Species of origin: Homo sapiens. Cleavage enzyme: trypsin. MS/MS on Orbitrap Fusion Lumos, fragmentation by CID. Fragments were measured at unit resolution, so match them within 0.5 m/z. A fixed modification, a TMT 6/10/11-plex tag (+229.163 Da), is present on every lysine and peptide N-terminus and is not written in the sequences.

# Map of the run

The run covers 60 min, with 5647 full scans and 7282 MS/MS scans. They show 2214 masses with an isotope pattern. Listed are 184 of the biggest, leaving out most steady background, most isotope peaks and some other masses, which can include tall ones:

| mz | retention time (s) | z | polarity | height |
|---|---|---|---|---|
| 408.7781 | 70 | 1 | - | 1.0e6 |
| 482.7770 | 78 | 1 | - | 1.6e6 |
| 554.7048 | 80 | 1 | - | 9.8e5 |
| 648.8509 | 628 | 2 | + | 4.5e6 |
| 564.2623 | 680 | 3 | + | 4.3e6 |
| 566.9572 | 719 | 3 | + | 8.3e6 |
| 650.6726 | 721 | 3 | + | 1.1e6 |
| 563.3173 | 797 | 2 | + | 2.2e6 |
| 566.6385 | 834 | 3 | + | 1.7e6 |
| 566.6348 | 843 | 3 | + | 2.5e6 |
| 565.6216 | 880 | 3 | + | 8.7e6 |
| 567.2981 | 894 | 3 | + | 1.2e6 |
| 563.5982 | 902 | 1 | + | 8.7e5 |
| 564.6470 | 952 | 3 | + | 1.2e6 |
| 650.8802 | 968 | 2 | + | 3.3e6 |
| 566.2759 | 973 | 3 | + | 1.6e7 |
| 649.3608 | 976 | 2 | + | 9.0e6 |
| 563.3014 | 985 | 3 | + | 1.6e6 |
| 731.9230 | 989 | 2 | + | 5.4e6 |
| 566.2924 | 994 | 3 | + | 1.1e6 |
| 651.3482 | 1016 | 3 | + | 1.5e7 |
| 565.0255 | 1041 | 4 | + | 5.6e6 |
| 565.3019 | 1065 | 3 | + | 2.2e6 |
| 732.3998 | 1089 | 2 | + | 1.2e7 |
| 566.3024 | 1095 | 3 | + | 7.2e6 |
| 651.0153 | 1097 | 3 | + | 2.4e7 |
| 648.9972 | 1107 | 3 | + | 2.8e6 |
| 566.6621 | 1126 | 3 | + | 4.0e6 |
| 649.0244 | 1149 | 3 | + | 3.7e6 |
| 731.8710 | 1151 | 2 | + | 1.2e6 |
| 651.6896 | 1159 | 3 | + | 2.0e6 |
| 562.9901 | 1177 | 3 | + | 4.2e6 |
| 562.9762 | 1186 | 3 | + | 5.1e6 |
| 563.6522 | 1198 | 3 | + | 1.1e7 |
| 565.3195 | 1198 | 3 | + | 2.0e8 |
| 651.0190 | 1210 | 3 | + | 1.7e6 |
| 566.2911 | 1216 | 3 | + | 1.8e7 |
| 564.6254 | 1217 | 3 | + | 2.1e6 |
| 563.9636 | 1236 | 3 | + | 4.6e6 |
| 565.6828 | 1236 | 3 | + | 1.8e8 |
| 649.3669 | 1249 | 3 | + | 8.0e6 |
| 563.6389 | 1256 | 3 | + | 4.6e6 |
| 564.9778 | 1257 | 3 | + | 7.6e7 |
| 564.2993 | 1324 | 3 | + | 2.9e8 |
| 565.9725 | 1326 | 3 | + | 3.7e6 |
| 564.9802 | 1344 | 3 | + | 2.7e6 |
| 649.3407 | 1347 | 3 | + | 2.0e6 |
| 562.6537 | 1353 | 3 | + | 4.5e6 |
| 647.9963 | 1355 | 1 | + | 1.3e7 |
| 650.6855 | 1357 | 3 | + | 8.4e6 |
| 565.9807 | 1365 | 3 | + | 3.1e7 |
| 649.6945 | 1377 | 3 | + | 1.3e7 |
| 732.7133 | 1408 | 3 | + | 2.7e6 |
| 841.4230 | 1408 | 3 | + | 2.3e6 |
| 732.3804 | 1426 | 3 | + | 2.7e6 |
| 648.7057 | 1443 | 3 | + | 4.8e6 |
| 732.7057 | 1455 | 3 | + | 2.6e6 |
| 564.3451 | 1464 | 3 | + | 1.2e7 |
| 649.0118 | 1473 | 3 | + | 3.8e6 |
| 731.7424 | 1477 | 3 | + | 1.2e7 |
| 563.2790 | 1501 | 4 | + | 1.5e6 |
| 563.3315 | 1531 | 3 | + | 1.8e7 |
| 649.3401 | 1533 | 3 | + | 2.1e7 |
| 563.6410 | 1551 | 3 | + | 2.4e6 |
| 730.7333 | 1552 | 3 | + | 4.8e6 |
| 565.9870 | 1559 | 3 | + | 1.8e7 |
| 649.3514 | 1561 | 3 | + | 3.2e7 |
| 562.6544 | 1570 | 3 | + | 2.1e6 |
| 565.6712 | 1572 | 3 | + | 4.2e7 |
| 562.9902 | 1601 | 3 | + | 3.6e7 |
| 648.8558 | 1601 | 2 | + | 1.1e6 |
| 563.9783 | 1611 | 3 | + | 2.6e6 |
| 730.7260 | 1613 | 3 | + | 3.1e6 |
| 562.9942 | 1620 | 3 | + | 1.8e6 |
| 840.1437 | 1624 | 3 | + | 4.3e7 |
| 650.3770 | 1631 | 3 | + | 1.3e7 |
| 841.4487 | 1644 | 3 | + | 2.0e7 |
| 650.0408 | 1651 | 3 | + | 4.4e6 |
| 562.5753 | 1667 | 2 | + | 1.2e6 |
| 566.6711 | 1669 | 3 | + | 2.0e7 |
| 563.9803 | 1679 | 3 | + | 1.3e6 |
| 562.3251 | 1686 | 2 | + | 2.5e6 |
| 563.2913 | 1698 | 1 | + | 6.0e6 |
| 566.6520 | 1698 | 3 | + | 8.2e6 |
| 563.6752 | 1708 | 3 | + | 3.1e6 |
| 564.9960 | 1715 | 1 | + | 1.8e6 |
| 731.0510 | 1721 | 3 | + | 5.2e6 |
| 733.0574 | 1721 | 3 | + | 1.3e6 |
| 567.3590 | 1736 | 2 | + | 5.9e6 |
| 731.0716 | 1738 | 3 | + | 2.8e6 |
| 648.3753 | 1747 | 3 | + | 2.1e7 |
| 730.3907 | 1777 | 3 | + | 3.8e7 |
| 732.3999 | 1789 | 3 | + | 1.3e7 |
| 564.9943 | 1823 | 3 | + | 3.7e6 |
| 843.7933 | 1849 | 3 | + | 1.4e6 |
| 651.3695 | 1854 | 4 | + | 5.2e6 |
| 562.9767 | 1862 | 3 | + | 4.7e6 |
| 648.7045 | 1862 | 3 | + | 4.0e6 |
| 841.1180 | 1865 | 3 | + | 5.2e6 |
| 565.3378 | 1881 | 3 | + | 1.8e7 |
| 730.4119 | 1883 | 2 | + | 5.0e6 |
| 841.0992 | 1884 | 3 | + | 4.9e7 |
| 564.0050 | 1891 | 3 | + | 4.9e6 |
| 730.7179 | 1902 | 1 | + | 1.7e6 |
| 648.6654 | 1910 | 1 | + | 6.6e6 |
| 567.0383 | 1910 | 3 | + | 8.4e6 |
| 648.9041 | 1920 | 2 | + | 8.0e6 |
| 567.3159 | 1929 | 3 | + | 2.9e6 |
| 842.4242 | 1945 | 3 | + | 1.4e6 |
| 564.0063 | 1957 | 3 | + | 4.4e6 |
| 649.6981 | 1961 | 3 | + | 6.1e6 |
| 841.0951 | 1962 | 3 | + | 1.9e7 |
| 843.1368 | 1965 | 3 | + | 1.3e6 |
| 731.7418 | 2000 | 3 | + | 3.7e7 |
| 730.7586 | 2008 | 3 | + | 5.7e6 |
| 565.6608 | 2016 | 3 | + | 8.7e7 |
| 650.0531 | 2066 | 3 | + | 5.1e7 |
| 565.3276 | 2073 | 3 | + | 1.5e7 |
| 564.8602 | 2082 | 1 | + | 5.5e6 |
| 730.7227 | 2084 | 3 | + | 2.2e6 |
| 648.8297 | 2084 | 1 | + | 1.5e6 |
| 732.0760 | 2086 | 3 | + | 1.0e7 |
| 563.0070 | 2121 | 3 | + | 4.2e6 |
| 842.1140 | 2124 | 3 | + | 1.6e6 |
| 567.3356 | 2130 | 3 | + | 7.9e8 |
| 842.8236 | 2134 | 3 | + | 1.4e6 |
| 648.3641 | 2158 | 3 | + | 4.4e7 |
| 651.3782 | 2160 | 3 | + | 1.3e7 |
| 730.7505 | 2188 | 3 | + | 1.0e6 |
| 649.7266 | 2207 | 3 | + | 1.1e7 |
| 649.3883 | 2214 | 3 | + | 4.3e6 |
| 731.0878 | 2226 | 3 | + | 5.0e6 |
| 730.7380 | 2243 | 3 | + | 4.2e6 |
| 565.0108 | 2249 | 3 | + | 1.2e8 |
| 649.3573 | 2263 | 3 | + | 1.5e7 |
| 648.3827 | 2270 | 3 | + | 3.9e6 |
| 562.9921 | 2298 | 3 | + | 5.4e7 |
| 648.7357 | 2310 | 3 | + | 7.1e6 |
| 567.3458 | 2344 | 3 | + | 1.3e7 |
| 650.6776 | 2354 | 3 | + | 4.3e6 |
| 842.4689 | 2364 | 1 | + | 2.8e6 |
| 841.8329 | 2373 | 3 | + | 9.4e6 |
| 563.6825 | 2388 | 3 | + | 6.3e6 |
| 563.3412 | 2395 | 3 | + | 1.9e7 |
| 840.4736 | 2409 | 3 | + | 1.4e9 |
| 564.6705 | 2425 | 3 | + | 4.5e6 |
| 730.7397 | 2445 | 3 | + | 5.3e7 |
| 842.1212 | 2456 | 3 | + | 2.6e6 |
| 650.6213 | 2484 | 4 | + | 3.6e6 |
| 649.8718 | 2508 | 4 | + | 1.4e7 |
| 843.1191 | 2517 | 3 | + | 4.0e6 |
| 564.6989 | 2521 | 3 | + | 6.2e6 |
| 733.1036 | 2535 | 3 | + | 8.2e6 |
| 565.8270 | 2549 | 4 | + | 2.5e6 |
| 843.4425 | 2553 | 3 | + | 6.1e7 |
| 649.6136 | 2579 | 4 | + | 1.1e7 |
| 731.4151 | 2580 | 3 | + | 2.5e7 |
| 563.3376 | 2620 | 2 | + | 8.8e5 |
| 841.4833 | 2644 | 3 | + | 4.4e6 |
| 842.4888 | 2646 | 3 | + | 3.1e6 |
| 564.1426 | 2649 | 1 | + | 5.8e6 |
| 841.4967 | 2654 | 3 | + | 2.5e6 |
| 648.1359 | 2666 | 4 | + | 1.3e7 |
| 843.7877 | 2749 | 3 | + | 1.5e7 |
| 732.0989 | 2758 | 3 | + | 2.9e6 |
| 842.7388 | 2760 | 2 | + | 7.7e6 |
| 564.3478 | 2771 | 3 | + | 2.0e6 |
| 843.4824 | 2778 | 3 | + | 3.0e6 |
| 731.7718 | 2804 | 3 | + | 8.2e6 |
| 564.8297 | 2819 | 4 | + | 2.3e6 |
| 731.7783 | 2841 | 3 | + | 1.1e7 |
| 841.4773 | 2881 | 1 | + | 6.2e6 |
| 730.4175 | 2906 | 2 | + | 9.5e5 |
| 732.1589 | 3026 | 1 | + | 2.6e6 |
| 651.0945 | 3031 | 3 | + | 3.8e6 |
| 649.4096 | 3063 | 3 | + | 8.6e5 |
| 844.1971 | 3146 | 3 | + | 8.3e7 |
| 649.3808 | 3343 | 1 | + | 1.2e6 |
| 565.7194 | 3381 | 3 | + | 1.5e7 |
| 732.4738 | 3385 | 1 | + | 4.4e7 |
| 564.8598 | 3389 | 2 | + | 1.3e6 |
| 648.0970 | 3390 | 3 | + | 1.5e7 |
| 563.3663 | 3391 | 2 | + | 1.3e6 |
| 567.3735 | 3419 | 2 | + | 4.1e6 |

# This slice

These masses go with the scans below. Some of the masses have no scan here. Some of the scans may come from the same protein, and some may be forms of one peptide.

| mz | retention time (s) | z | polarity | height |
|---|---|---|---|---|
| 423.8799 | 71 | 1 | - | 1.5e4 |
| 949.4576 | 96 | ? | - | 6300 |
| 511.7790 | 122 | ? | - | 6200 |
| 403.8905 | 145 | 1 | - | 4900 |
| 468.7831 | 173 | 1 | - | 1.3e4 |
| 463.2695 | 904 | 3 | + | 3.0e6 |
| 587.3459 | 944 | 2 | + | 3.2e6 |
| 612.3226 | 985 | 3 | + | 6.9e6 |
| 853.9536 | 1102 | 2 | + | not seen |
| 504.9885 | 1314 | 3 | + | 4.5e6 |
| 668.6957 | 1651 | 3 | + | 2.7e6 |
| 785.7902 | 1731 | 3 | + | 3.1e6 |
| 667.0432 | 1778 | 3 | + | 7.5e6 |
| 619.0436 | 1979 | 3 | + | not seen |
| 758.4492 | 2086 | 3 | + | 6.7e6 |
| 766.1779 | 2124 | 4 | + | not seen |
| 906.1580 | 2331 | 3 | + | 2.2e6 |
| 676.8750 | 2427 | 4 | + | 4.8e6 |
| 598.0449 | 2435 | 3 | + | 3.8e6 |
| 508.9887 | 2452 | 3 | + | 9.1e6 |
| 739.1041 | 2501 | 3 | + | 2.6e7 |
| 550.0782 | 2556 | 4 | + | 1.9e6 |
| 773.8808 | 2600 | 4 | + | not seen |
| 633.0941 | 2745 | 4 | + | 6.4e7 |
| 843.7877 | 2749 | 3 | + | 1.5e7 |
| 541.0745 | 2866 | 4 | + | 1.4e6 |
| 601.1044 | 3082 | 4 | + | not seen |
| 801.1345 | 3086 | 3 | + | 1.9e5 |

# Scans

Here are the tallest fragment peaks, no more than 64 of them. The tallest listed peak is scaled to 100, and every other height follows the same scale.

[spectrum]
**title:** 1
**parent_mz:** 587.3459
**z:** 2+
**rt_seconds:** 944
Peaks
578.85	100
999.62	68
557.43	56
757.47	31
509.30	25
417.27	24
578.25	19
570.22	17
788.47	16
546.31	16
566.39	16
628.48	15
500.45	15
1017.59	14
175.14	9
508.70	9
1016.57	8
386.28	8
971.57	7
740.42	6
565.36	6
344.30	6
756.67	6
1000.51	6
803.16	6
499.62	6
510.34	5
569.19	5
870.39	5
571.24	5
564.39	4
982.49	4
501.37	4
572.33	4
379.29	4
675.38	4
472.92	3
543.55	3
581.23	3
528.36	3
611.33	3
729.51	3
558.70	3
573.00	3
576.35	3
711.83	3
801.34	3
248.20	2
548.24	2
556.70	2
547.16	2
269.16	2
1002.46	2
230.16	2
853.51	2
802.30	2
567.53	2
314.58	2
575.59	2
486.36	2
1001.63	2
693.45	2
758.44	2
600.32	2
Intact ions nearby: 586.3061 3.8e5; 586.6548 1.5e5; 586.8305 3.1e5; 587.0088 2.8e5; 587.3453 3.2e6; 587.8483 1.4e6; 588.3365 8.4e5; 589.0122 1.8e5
Call: RLEELER
Probability: 45%
Could also be: RIEELER, 45%; RLEEIER, 10%
The sequence fits with Ile and with Leu.
From: Unconventional prefoldin RPB5 interactor 1 (URI1, O94763) (or a close relative)
Marked peaks for the first candidate: 175.14 is y1; 386.28 is b1; 417.27 is y3; 500.45 is b6²⁺; 528.36 is y4-H2O; 546.31 is y4; 547.16 is y4 isotope; 578.25 is precursor-H2O²⁺; 611.33 is b3-NH3; 628.48 is b3; 675.38 is y5; 729.51 is a4; 740.42 is b4-NH3; 757.47 is b4; 758.44 is b4 isotope; 788.47 is y6; 853.51 is b5-NH3; 971.57 is a6; 982.49 is b6-NH3; 999.62 is b6; 1000.51 is b6 isotope

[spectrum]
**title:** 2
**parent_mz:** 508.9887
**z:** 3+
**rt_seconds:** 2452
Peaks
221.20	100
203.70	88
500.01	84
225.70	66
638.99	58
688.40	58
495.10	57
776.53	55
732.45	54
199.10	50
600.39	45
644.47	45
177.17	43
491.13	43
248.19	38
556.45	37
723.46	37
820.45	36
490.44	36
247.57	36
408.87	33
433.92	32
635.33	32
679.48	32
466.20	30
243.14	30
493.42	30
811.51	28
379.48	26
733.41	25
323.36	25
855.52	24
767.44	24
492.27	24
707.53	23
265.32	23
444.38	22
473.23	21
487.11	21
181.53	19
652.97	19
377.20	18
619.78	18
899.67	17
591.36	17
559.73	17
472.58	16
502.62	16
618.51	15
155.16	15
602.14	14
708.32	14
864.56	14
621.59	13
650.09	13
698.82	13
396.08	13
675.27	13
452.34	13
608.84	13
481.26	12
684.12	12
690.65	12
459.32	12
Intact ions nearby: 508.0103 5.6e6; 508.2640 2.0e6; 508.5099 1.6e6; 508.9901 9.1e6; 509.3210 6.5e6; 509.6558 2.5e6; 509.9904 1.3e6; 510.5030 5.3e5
Call: no reliable match

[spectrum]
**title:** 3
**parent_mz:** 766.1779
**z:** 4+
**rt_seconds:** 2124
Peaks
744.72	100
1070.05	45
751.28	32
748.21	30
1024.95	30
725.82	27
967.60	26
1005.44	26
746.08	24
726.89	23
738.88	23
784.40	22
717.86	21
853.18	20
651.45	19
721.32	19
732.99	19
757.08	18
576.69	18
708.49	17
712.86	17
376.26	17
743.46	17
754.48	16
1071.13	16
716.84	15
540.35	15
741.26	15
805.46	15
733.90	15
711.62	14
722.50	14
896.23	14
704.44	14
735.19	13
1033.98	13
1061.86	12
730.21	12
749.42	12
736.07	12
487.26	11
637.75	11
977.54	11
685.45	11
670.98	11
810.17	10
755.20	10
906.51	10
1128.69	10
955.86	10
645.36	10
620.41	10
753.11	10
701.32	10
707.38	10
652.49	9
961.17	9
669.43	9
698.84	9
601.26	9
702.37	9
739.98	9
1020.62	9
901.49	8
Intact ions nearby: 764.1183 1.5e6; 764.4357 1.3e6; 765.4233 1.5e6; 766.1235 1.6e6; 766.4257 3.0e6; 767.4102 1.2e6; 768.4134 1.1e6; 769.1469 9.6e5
Call: no reliable match

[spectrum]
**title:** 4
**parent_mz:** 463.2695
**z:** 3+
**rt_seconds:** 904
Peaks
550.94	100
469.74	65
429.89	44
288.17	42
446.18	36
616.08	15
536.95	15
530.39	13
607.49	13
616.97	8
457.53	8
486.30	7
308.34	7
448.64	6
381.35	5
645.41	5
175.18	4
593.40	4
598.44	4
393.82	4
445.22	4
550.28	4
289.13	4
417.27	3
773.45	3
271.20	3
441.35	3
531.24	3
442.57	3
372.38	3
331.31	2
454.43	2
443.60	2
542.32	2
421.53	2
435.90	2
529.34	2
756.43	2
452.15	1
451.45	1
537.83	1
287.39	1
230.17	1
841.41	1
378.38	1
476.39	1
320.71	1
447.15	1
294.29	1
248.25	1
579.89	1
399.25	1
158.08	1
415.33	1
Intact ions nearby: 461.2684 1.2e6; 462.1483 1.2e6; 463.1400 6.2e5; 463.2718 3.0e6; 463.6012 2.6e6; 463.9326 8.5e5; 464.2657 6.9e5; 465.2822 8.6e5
Call: TQRQDLELR
Probability: 99%
From: GRIP and coiled-coil domain-containing protein 1 (GCC1, Q96CN9)
Marked peaks: 175.18 is y1; 271.20 is y2-NH3; 288.17 is y2; 308.34 is b3²⁺; 331.31 is b1; 372.38 is b4²⁺; 417.27 is y3; 429.89 is b5²⁺; 441.35 is b2-H2O; 486.30 is b6²⁺; 530.39 is y4; 531.24 is y4 isotope; 550.94 is b7²⁺; 607.49 is b8²⁺; 645.41 is y5; 773.45 is y6

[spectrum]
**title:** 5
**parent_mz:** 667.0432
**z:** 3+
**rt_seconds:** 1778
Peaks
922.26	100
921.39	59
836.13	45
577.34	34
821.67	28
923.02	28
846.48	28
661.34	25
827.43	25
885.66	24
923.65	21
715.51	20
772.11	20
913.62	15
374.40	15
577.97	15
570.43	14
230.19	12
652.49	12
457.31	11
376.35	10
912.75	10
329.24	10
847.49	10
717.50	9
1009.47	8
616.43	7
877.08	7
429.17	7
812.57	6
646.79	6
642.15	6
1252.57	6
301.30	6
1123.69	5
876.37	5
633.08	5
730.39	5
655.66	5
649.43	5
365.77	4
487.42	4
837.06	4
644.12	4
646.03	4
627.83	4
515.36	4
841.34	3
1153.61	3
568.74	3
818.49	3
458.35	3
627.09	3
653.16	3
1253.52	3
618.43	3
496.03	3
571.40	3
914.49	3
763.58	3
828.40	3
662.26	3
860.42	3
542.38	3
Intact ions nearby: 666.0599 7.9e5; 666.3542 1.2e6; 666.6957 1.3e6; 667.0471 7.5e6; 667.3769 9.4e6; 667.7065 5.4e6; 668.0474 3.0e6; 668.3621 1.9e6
Call: VQIFEYNENTRK
Probability: 99%
From: Nucleoporin SEH1 (SEH1L, Q96EE3)
Marked peaks: 301.30 is a1; 329.24 is b1; 374.40 is y4²⁺; 376.35 is y1; 457.31 is b2; 458.35 is b2 isotope; 496.03 is y6²⁺; 542.38 is a3; 570.43 is b3; 571.40 is b3 isotope; 577.34 is y7²⁺; 616.43 is y3-NH3; 627.09 is b8²⁺; 661.34 is precursor-H2O³⁺; 715.51 is y9²⁺; 717.50 is b4; 772.11 is y10²⁺; 812.57 is b11²⁺; 818.49 is a5; 827.43 is y11-NH3²⁺ or y11-H2O²⁺; 836.13 is y11²⁺; 846.48 is b5; 847.49 is b5 isotope; 1009.47 is b6; 1123.69 is b7; 1153.61 is y7; 1252.57 is b8; 1253.52 is b8 isotope

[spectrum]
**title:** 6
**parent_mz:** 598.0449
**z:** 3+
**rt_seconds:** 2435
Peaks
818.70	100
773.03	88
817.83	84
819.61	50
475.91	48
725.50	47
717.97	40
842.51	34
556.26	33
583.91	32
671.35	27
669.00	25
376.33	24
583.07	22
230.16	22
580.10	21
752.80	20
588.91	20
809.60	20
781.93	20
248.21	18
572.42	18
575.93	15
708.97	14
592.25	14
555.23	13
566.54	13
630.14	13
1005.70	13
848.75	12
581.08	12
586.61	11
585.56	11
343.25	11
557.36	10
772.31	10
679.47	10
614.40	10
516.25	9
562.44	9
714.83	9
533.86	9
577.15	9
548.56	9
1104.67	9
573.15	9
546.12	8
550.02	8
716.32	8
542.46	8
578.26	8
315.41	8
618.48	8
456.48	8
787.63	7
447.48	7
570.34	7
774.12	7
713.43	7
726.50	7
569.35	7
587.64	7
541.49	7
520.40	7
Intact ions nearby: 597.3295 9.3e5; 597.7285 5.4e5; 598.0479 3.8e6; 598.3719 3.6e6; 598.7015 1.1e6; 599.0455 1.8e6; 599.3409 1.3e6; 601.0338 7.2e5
Call: LLTGVEYVVGRK
Probability: 99%
From: Nibrin (NBN, O60934)
Marked peaks: 315.41 is a1; 343.25 is b1; 376.33 is y1; 456.48 is b2; 475.91 is y6²⁺; 572.42 is y3-NH3; 592.25 is precursor-H2O³⁺; 614.40 is b4; 618.48 is y9²⁺; 669.00 is y10²⁺; 671.35 is y4-NH3; 708.97 is b11²⁺; 713.43 is b5; 725.50 is y11²⁺; 787.63 is y5; 842.51 is b6; 1005.70 is b7; 1104.67 is b8

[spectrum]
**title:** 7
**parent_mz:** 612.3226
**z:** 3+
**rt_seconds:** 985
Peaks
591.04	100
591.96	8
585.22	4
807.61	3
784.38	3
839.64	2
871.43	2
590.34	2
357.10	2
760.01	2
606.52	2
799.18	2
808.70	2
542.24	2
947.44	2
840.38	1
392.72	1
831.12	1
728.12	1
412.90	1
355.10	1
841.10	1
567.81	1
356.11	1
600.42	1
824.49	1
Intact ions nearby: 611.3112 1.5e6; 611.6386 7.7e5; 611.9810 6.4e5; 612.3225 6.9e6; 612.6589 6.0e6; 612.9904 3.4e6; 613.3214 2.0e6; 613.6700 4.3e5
Call: SPQNQYPAELM(+15.99)RR
Probability: 99%
From: DNA replication licensing factor MCM7 (MCM7, P33993)
Marked peaks: 590.34 is y9²⁺; 784.38 is b5; 871.43 is y7-NH3

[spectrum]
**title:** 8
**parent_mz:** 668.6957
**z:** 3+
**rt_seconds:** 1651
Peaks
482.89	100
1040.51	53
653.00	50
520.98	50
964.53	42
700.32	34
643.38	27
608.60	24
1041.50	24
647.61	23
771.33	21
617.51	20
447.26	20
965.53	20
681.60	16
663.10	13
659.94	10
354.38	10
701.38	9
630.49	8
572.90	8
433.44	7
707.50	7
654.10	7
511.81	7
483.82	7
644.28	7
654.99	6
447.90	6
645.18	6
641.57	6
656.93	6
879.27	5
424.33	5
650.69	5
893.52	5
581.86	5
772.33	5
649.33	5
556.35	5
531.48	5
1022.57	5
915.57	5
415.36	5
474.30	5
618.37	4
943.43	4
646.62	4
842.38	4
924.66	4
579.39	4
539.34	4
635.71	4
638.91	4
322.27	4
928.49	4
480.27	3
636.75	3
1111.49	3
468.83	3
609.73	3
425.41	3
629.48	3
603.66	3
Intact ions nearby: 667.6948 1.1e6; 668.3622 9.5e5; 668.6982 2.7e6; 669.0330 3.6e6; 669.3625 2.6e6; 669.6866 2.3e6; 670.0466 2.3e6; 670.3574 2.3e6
Call: LHVQWAPTAAGPGGGAER
Probability: 99%
From: Peroxisomal leader peptide-processing protease (TYSND1, Q2T9J0)
Marked peaks: 354.38 is b4²⁺; 447.26 is b5²⁺; 480.27 is b2; 482.89 is b6²⁺; 520.98 is y12²⁺; 556.35 is y13²⁺; 579.39 is b3; 581.86 is b8²⁺; 608.60 is b9-H2O²⁺; 617.51 is b9²⁺; 643.38 is y7; 644.28 is y7 isotope; 649.33 is y14²⁺; 653.00 is b10²⁺; 681.60 is b11²⁺; 700.32 is y8; 701.38 is y8 isotope; 707.50 is b4; 771.33 is y9; 772.33 is y9 isotope; 842.38 is y10; 893.52 is b5; 915.57 is b17²⁺; 943.43 is y11; 964.53 is b6; 965.53 is b6 isotope; 1040.51 is y12; 1041.50 is y12 isotope; 1111.49 is y13

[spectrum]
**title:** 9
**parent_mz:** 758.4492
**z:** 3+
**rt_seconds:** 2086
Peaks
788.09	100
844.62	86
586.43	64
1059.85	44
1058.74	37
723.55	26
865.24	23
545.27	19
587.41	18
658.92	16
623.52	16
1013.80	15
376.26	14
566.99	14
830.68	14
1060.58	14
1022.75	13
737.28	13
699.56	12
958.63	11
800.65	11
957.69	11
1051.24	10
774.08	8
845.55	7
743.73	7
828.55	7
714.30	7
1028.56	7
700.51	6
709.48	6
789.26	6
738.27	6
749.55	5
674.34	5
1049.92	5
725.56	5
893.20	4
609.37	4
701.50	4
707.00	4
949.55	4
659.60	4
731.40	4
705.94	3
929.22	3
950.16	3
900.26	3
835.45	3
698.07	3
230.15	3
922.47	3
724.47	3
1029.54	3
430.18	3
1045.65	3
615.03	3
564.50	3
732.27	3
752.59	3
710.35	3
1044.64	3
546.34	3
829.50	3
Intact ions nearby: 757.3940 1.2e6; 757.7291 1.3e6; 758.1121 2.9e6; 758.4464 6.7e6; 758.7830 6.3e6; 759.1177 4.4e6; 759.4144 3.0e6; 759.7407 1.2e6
Call: EADETKLAEEIPLK
Probability: 99%
From: Insulin-like growth factor 2 mRNA-binding protein 2 (IGF2BP2, Q9Y6M1)
Marked peaks: 376.26 is y1; 430.18 is b2; 545.27 is b3; 546.34 is b3 isotope; 566.99 is b6²⁺; 586.43 is y3; 587.41 is y3 isotope; 623.52 is b7²⁺; 658.92 is b8²⁺; 674.34 is b4; 699.56 is y4; 700.51 is y4 isotope; 723.55 is b9²⁺; 788.09 is b10²⁺; 800.65 is y10²⁺; 828.55 is y5; 829.50 is y5 isotope; 844.62 is b11²⁺; 865.24 is y11²⁺; 893.20 is b12²⁺; 922.47 is y12²⁺; 957.69 is y6; 1028.56 is y7; 1029.54 is y7 isotope

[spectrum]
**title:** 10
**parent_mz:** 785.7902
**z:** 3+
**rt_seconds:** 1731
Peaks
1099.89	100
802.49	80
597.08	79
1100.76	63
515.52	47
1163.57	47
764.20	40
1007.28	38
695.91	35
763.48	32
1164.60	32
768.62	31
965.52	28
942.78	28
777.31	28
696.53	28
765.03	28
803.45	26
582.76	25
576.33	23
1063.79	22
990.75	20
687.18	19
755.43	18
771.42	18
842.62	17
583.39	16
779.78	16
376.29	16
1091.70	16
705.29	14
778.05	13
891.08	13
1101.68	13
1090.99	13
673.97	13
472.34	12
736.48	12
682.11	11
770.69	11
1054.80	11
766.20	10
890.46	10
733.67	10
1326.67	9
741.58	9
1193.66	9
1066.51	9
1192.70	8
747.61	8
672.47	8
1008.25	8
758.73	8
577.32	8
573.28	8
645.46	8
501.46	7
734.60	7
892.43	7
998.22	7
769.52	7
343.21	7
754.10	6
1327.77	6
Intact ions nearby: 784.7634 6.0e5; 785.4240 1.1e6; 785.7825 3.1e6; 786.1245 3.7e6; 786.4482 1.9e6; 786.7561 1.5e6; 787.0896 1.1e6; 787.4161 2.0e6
Call: IETVKYPTYPEAEK
Probability: 99%
From: Alpha-(1,6)-fucosyltransferase (FUT8, Q9BYC5)
Marked peaks: 343.21 is b1; 376.29 is y1; 472.34 is b2; 515.52 is b5²⁺; 573.28 is b3; 576.33 is y3; 577.32 is y3 isotope; 582.76 is y8²⁺; 597.08 is b6²⁺; 645.46 is b7²⁺; 672.47 is b4; 695.91 is b8²⁺; 705.29 is y4; 768.62 is b9-H2O²⁺; 777.31 is b9²⁺; 779.78 is precursor-H2O³⁺; 802.49 is y5; 803.45 is y5 isotope; 842.62 is y10²⁺; 890.46 is b11²⁺; 892.43 is y11²⁺; 942.78 is y12²⁺; 965.52 is y6; 990.75 is b13²⁺; 998.22 is y13-H2O²⁺; 1007.28 is y13²⁺; 1066.51 is y7; 1163.57 is y8; 1164.60 is y8 isotope; 1192.70 is b6; 1326.67 is y9; 1327.77 is y9 isotope

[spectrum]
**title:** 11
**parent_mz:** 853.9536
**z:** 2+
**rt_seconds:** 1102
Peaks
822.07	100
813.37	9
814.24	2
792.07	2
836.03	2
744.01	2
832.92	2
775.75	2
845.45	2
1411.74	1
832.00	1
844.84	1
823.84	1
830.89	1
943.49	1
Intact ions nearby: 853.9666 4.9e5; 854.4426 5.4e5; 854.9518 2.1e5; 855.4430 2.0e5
Call: LSNRPAFM(+15.99)PSEGR
Probability: 60%
Could also be: anything else, 40%
From: Alpha-actinin-1 (ACTN1, P12814), if the peptide is right
Marked peaks: nothing assigned

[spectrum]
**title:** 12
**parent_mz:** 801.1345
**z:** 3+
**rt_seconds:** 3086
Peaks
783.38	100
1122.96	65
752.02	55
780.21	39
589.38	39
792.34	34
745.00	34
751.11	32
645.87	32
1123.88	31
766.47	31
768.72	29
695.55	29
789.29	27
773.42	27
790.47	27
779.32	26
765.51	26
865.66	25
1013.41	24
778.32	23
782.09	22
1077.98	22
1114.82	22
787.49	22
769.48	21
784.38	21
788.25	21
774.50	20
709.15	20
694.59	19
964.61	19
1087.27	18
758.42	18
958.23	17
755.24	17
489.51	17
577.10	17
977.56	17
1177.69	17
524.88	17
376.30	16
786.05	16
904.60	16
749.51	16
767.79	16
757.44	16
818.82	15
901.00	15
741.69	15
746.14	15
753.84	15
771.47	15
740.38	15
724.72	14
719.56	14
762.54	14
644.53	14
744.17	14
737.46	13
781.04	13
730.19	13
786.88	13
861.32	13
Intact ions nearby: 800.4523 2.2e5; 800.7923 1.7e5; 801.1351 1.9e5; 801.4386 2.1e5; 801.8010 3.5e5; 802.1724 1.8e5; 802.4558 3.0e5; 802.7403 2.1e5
Call: FYLLVVVGEIVTEEHLRR
Probability: 90%
From: Microtubule-associated protein 1B (MAP1B, P46821)
Marked peaks: 577.10 is y9²⁺; 719.56 is y12²⁺; 766.47 is b4; 782.09 is b12²⁺; 818.82 is y14²⁺; 865.66 is b5; 964.61 is b6; 1013.41 is y17²⁺

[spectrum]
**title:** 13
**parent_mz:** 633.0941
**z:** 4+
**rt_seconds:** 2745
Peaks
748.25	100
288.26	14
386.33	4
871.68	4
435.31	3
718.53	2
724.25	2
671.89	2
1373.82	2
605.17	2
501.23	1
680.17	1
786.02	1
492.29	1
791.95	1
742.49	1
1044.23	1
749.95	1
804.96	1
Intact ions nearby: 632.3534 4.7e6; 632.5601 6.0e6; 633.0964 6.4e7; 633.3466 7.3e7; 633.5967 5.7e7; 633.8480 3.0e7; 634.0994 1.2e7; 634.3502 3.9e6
Call: FDLLWLIQDRPDRDNDLR
Probability: 99%
From: DNA replication licensing factor MCM7 (MCM7, P33993)
Marked peaks: 288.26 is y2; 492.29 is b2; 718.53 is b4; 748.25 is b16³⁺; 871.68 is b12²⁺; 1373.82 is b9

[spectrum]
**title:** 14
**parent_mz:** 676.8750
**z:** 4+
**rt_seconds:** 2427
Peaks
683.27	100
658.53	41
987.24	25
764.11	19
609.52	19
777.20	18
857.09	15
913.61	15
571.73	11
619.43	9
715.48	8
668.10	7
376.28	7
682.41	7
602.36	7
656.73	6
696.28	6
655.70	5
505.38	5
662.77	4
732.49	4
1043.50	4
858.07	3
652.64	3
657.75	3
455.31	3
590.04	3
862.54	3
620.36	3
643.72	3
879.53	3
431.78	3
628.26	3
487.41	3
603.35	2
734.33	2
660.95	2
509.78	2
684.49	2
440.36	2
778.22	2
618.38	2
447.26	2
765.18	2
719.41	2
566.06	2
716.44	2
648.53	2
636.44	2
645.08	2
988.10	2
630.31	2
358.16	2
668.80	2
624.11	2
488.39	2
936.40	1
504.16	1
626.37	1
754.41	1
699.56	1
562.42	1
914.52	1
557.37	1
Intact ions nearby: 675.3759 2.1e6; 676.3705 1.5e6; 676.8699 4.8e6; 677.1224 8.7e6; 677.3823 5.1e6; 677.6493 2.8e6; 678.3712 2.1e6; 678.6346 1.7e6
Call: EVTEFGNKYWLM(+15.99)LNEK
Probability: 99%
From: Prostaglandin E synthase 2 (PTGES2, Q9H7Z7)
Marked peaks: 376.28 is y1; 487.41 is y2-H2O; 505.38 is y2; 602.36 is y3-NH3; 603.35 is y3-NH3 isotope; 619.43 is y3; 620.36 is y3 isotope; 682.41 is b8²⁺; 715.48 is y4-NH3; 716.44 is y4-NH3 isotope; 732.49 is y4; 764.11 is b9²⁺; 857.09 is b10²⁺; 862.54 is y5-NH3; 879.53 is y5; 913.61 is b11²⁺; 987.24 is b12²⁺

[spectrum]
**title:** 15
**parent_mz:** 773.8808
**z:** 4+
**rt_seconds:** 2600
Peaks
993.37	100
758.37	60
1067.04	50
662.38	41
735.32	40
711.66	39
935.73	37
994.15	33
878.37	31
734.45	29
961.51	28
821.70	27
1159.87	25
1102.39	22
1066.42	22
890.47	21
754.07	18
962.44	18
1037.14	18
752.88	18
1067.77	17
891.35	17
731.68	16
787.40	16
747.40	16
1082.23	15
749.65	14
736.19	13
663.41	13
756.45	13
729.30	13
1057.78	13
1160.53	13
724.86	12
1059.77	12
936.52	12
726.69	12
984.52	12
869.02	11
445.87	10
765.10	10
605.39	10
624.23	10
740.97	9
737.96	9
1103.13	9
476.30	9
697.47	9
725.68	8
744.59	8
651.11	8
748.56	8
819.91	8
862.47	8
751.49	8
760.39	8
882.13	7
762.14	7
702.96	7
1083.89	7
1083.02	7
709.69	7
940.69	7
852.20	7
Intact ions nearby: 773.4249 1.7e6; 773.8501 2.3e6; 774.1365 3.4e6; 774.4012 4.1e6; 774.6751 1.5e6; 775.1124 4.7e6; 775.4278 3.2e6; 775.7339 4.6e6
Call: VM(+15.99)EGLDAFDDLM(+31.99)QHTHIQPWYLR
Probability: 85%
Could also be: anything else, 15%
From: Prostaglandin E synthase 2 (PTGES2, Q9H7Z7)
Marked peaks: 476.30 is b2; 605.39 is b3; 624.23 is y14³⁺; 662.38 is b4; 663.41 is b4 isotope; 711.66 is y16³⁺; 726.69 is b11²⁺; 734.45 is y5; 735.32 is y17³⁺; 821.70 is y12²⁺; 862.47 is y6; 878.37 is y13²⁺; 890.47 is b6; 935.73 is y14²⁺; 940.69 is b14²⁺; 961.51 is b7; 962.44 is b7 isotope; 993.37 is y15²⁺; 1059.77 is b16²⁺; 1066.42 is y16²⁺; 1102.39 is y17²⁺; 1159.87 is y18²⁺

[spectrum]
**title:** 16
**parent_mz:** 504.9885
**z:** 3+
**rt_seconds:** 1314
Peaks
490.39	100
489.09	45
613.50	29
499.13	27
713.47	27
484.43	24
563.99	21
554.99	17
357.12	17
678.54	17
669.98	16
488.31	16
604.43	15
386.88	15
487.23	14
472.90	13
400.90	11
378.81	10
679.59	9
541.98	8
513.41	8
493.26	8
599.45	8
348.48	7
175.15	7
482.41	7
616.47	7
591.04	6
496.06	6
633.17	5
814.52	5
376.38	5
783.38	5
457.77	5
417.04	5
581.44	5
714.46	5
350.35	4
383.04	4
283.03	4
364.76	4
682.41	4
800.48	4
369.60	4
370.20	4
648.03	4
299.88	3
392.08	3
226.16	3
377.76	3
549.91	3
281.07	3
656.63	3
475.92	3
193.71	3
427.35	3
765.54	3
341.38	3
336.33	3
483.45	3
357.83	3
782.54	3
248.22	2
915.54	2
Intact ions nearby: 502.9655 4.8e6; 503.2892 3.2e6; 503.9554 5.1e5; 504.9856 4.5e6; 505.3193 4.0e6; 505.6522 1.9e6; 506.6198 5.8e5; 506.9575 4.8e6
Call: RIVTTPQTVLR
Probability: 99%
From: Large ribosomal subunit protein bL21m (MRPL21, Q7Z2W9)
Marked peaks: 175.15 is y1; 357.12 is y6²⁺; 370.20 is y3-NH3; 400.90 is b5²⁺; 488.31 is y4; 513.41 is b7²⁺; 554.99 is b8-H2O²⁺; 563.99 is b8²⁺; 604.43 is b9-H2O²⁺; 613.50 is b9²⁺; 616.47 is y5; 669.98 is b10²⁺; 682.41 is b4-NH3; 713.47 is y6; 714.46 is y6 isotope; 782.54 is b5-H2O; 800.48 is b5; 814.52 is y7; 915.54 is y8

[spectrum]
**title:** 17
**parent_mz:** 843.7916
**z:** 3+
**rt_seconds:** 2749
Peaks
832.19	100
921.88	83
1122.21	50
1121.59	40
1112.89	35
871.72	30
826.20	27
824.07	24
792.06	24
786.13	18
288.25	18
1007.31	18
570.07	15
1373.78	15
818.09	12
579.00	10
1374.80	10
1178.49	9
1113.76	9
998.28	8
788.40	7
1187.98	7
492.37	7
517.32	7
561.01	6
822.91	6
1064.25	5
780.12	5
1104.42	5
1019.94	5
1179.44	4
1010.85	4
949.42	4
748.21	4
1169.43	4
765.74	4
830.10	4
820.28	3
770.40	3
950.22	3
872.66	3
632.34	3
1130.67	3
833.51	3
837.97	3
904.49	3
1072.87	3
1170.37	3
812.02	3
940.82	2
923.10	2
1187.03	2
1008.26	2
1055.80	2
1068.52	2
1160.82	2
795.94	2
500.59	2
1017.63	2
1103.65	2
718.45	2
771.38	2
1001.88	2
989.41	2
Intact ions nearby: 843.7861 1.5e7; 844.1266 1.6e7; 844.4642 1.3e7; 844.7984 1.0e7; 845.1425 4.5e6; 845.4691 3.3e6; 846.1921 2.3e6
The same neutral mass as scan 13, in a different charge state and at about the same time. Recurring here: scan 13's b2, b4, b9, b12²⁺ and y2.
Call: FDLLWLIQDRPDRDNDLR
Probability: 99%
From: DNA replication licensing factor MCM7 (MCM7, P33993)
Marked peaks: 288.25 is y2; 492.37 is b2; 517.32 is y4; 570.07 is y9-H2O²⁺; 579.00 is y9²⁺; 632.34 is y5; 718.45 is b4; 770.40 is y6-H2O; 786.13 is b17³⁺; 788.40 is y6; 871.72 is b12²⁺; 904.49 is b5; 1007.31 is b14²⁺; 1017.63 is b6; 1064.25 is b15²⁺; 1112.89 is b16-H2O²⁺; 1121.59 is b16²⁺; 1130.67 is b7; 1178.49 is b17²⁺; 1373.78 is b9; 1374.80 is b9 isotope

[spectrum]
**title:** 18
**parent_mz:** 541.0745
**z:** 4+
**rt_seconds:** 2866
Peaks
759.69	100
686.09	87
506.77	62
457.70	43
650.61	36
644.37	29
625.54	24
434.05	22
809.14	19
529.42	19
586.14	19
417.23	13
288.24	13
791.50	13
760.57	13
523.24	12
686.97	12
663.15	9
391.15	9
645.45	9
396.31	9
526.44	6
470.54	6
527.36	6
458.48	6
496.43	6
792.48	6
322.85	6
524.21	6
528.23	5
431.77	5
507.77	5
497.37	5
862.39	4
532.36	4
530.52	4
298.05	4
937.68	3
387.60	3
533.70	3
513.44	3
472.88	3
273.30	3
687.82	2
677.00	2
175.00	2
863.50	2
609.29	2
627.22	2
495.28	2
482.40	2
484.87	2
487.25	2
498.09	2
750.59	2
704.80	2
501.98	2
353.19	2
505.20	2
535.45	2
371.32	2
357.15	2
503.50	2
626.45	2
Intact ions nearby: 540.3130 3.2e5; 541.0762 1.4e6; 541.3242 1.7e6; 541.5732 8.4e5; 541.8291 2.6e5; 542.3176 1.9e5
Call: VKEEIIEAFVQELR
Probability: 99%
From: Vasodilator-stimulated phosphoprotein (VASP, P50552)
Marked peaks: 288.24 is y2; 322.85 is y5²⁺; 396.31 is y6²⁺; 417.23 is y3; 431.77 is y7²⁺; 472.88 is b4²⁺; 496.43 is y8²⁺; 529.42 is b5²⁺; 586.14 is b6²⁺; 609.29 is y10²⁺; 644.37 is y5; 645.45 is y5 isotope; 650.61 is b7²⁺; 686.09 is b8²⁺; 759.69 is b9²⁺; 791.50 is y6; 792.48 is y6 isotope; 809.14 is b10²⁺; 862.39 is y7; 863.50 is y7 isotope; 937.68 is b12²⁺

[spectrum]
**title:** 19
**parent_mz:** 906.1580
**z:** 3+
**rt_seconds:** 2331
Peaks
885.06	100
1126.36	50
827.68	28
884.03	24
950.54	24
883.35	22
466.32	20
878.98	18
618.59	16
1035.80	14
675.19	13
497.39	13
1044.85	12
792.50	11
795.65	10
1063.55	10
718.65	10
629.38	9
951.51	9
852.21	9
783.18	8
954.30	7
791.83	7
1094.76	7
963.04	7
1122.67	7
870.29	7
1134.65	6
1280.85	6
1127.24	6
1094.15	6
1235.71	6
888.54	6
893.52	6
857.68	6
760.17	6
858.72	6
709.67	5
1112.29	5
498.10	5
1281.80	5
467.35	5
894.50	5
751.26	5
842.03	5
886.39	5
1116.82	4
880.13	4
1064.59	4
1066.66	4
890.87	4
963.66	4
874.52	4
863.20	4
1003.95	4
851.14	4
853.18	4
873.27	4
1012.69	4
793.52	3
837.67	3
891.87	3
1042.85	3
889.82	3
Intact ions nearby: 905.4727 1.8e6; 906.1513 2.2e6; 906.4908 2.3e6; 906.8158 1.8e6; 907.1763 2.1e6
Call: AKGYDLELSM(+15.99)ALGTYYPPPR
Probability: 99%
From: Helicase MOV-10 (MOV10, Q9HCE1)
Marked peaks: 466.32 is y4; 467.35 is y4 isotope; 497.39 is b5²⁺; 618.59 is b7²⁺; 629.38 is y5; 675.19 is b8²⁺; 718.65 is b9²⁺; 792.50 is y6; 793.52 is y6 isotope; 827.68 is b11²⁺; 884.03 is b12²⁺; 893.52 is y7; 950.54 is y8; 951.51 is y8 isotope; 963.04 is b14²⁺; 1035.80 is b15-H2O²⁺; 1044.85 is b15²⁺; 1063.55 is y9; 1064.59 is y9 isotope; 1126.36 is b16²⁺; 1134.65 is y10; 1235.71 is b7

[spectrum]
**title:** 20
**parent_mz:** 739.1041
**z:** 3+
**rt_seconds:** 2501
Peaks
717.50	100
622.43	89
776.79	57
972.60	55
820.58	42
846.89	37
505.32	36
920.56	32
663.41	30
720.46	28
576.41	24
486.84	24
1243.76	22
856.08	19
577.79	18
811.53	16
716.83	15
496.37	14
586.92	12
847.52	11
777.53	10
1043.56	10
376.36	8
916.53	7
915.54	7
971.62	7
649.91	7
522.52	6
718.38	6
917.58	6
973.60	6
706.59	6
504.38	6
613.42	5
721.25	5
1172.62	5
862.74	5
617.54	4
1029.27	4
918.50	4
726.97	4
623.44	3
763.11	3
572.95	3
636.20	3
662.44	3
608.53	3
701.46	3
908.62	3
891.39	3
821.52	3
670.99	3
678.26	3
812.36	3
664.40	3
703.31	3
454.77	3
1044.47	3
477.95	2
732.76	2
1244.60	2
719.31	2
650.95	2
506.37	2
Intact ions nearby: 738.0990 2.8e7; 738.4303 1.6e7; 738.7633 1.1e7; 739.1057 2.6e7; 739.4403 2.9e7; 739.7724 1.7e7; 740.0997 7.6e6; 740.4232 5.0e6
Call: IHFPLATYAPVISAEK
Probability: 99%
From: Tubulin alpha-1A chain (TUBA1A, Q71U36) (or a close relative)
Marked peaks: 376.36 is y1; 454.77 is b6²⁺; 486.84 is y7²⁺; 496.37 is b7-H2O²⁺; 505.32 is y2; 506.37 is y2 isotope; 522.52 is y8²⁺; 576.41 is y3; 577.79 is b8-H2O²⁺; 586.92 is b8²⁺; 622.43 is b9²⁺; 663.41 is y4; 664.40 is y4 isotope; 670.99 is b10²⁺; 720.46 is b11²⁺; 776.79 is b12²⁺; 811.53 is b13-H2O²⁺; 820.58 is b13²⁺; 856.08 is b14²⁺; 908.62 is b6; 920.56 is b15²⁺; 972.60 is y7; 973.60 is y7 isotope; 1043.56 is y8; 1044.47 is y8 isotope; 1172.62 is b8; 1243.76 is b9; 1244.60 is b9 isotope

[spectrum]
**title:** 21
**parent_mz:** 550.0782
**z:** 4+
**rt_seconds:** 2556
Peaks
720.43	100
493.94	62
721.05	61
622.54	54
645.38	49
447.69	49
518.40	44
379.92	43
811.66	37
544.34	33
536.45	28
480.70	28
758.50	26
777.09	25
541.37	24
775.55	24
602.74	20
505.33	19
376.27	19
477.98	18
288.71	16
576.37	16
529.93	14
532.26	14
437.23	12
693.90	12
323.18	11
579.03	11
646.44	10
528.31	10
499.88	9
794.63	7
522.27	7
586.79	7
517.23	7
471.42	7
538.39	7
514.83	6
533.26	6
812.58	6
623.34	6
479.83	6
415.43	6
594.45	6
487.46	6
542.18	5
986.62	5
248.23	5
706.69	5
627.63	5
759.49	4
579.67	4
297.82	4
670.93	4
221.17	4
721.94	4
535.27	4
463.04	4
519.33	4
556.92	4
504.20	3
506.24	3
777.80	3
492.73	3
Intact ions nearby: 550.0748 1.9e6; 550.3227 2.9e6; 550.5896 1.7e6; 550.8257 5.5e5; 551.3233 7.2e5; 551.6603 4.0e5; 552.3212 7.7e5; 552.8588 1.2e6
Against scan 20, the neutral mass is about 18.01 Da lighter. Shared peaks include that scan's b9²⁺, b10²⁺, b11²⁺, y1, y2 and y3. Moved by the same mass, divided by the ion's charge: scan 20's b13²⁺ to 811.66, y4 to 645.38, y7²⁺ to 477.98.
Call: IHFPLATYAPVIS(-18.01)AEK
Probability: 90%
From: Tubulin alpha-1A chain (TUBA1A, Q71U36) (or a close relative)
Marked peaks: 288.71 is y3²⁺; 323.18 is y4²⁺; 376.27 is y1; 379.92 is y5²⁺; 477.98 is y7²⁺; 505.33 is y2; 506.24 is y2 isotope; 576.37 is y3; 622.54 is b9²⁺; 645.38 is y4; 646.44 is y4 isotope; 670.93 is b10²⁺; 720.43 is b11²⁺; 758.50 is y5; 759.49 is y5 isotope; 777.09 is b12²⁺ or y13-H2O²⁺; 811.66 is b13²⁺

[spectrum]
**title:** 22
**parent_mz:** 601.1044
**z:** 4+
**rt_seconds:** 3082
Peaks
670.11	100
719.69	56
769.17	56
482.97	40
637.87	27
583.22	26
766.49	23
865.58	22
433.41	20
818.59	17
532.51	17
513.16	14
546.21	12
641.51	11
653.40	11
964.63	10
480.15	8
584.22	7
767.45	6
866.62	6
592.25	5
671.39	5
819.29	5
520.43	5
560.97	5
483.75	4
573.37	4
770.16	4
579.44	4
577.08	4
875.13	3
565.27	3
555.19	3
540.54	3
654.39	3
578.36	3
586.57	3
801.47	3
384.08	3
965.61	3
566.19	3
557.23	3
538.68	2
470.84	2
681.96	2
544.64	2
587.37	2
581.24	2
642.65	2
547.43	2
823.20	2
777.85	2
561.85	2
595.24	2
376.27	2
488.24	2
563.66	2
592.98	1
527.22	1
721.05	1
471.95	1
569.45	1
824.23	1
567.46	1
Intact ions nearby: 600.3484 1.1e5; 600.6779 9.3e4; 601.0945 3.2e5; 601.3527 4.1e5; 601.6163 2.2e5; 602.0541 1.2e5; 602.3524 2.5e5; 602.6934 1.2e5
Same neutral mass as scan 12, at another charge and at about the same time. The peaks in common include scan 12's b4, b5, b6, y9²⁺, y12²⁺ and y14²⁺.
Call: FYLLVVVGEIVTEEHLRR
Probability: 99%
From: Microtubule-associated protein 1B (MAP1B, P46821)
Marked peaks: 433.41 is b5²⁺; 480.15 is y12³⁺; 482.97 is b6²⁺; 513.16 is y13³⁺; 532.51 is b7²⁺; 546.21 is y14³⁺; 577.08 is y9²⁺; 641.51 is y10²⁺; 653.40 is b3; 654.39 is b3 isotope; 670.11 is y11²⁺; 681.96 is b10²⁺; 719.69 is y12²⁺; 766.49 is b4; 767.45 is b4 isotope; 769.17 is y13²⁺; 818.59 is y14²⁺; 865.58 is b5; 866.62 is b5 isotope; 875.13 is y15²⁺; 964.63 is b6; 965.61 is b6 isotope

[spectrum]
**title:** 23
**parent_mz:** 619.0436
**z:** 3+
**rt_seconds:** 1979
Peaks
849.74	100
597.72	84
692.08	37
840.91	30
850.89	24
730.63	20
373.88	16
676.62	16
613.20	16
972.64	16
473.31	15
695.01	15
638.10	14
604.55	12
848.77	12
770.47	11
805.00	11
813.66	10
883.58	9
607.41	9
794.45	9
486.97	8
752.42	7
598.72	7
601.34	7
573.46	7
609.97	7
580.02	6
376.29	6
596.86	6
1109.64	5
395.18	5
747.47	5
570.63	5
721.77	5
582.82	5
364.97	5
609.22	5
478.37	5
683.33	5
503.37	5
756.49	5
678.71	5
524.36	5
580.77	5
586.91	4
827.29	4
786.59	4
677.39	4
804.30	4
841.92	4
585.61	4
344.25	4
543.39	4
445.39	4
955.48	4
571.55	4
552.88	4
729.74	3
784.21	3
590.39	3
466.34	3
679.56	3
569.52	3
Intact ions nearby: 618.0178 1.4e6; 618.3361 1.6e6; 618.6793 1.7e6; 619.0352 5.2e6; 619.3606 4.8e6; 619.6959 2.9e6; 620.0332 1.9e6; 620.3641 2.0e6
Call: NEPLSLPELTKR
Probability: 99%
From: Gem-associated protein 5 (GEMIN5, Q8TEQ6)
Marked peaks: 344.25 is b1; 373.88 is y4²⁺; 445.39 is a2; 473.31 is b2; 486.97 is y6²⁺; 543.39 is y7²⁺; 586.91 is y8²⁺; 613.20 is precursor-H2O³⁺; 692.08 is y10²⁺; 752.42 is b5-H2O; 756.49 is y11²⁺; 770.47 is b5; 840.91 is b11²⁺; 883.58 is b6; 972.64 is y6; 1109.64 is b8

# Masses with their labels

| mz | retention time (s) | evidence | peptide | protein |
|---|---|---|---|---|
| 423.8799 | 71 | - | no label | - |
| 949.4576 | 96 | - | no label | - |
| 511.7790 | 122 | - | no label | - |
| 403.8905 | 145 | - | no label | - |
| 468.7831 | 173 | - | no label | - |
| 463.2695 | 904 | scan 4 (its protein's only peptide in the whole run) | TQRQDLELR | GCC1 (rests on one peptide) |
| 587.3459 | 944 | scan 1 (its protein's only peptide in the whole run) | RLEELER (I or L uncertain) | URI1 (or a close relative) (rests on one peptide) |
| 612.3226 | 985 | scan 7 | SPQNQYPAELM(+15.99)RR | MCM7 |
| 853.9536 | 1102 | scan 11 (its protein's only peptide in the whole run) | LSNRPAFM(+15.99)PSEGR (uncertain) | ACTN1, if the peptide is right (rests on one peptide) |
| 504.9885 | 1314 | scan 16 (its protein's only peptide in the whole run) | RIVTTPQTVLR | MRPL21 (rests on one peptide) |
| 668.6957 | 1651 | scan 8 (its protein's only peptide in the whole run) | LHVQWAPTAAGPGGGAER | TYSND1 (rests on one peptide) |
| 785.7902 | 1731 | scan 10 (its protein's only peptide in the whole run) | IETVKYPTYPEAEK | FUT8 (rests on one peptide) |
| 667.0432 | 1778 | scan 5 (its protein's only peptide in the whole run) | VQIFEYNENTRK | SEH1L (rests on one peptide) |
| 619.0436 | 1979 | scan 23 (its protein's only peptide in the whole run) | NEPLSLPELTKR | GEMIN5 (rests on one peptide) |
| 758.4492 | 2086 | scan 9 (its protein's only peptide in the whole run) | EADETKLAEEIPLK | IGF2BP2 (rests on one peptide) |
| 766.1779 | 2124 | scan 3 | no label | - |
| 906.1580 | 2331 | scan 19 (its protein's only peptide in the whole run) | AKGYDLELSM(+15.99)ALGTYYPPPR | MOV10 (rests on one peptide) |
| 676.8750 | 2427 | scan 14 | EVTEFGNKYWLM(+15.99)LNEK | PTGES2 |
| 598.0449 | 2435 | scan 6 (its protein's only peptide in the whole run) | LLTGVEYVVGRK | NBN (rests on one peptide) |
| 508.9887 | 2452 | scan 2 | no label | - |
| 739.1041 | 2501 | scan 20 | IHFPLATYAPVISAEK | TUBA1A (or a close relative) |
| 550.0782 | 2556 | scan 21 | IHFPLATYAPVIS(-18.01)AEK | TUBA1A (or a close relative) |
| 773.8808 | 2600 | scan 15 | VM(+15.99)EGLDAFDDLM(+31.99)QHTHIQPWYLR | PTGES2 |
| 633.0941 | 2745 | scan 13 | FDLLWLIQDRPDRDNDLR | MCM7 |
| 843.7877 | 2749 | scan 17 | FDLLWLIQDRPDRDNDLR | MCM7 |
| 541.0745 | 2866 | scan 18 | VKEEIIEAFVQELR | VASP |
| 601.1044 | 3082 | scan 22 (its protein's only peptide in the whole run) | FYLLVVVGEIVTEEHLRR | MAP1B (rests on one peptide) |
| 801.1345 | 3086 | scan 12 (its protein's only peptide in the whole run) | FYLLVVVGEIVTEEHLRR | MAP1B (rests on one peptide) |

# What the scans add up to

- Scans 7, 13 and 17: 2 peptides of DNA replication licensing factor MCM7 (MCM7, P33993). These scans cover residues 121-133 and 515-532 of its 719 residues.
- Scans 14 and 15: 2 peptides of Prostaglandin E synthase 2 (PTGES2, Q9H7Z7). These scans cover residues 201-216 and 343-365 of its 377 residues.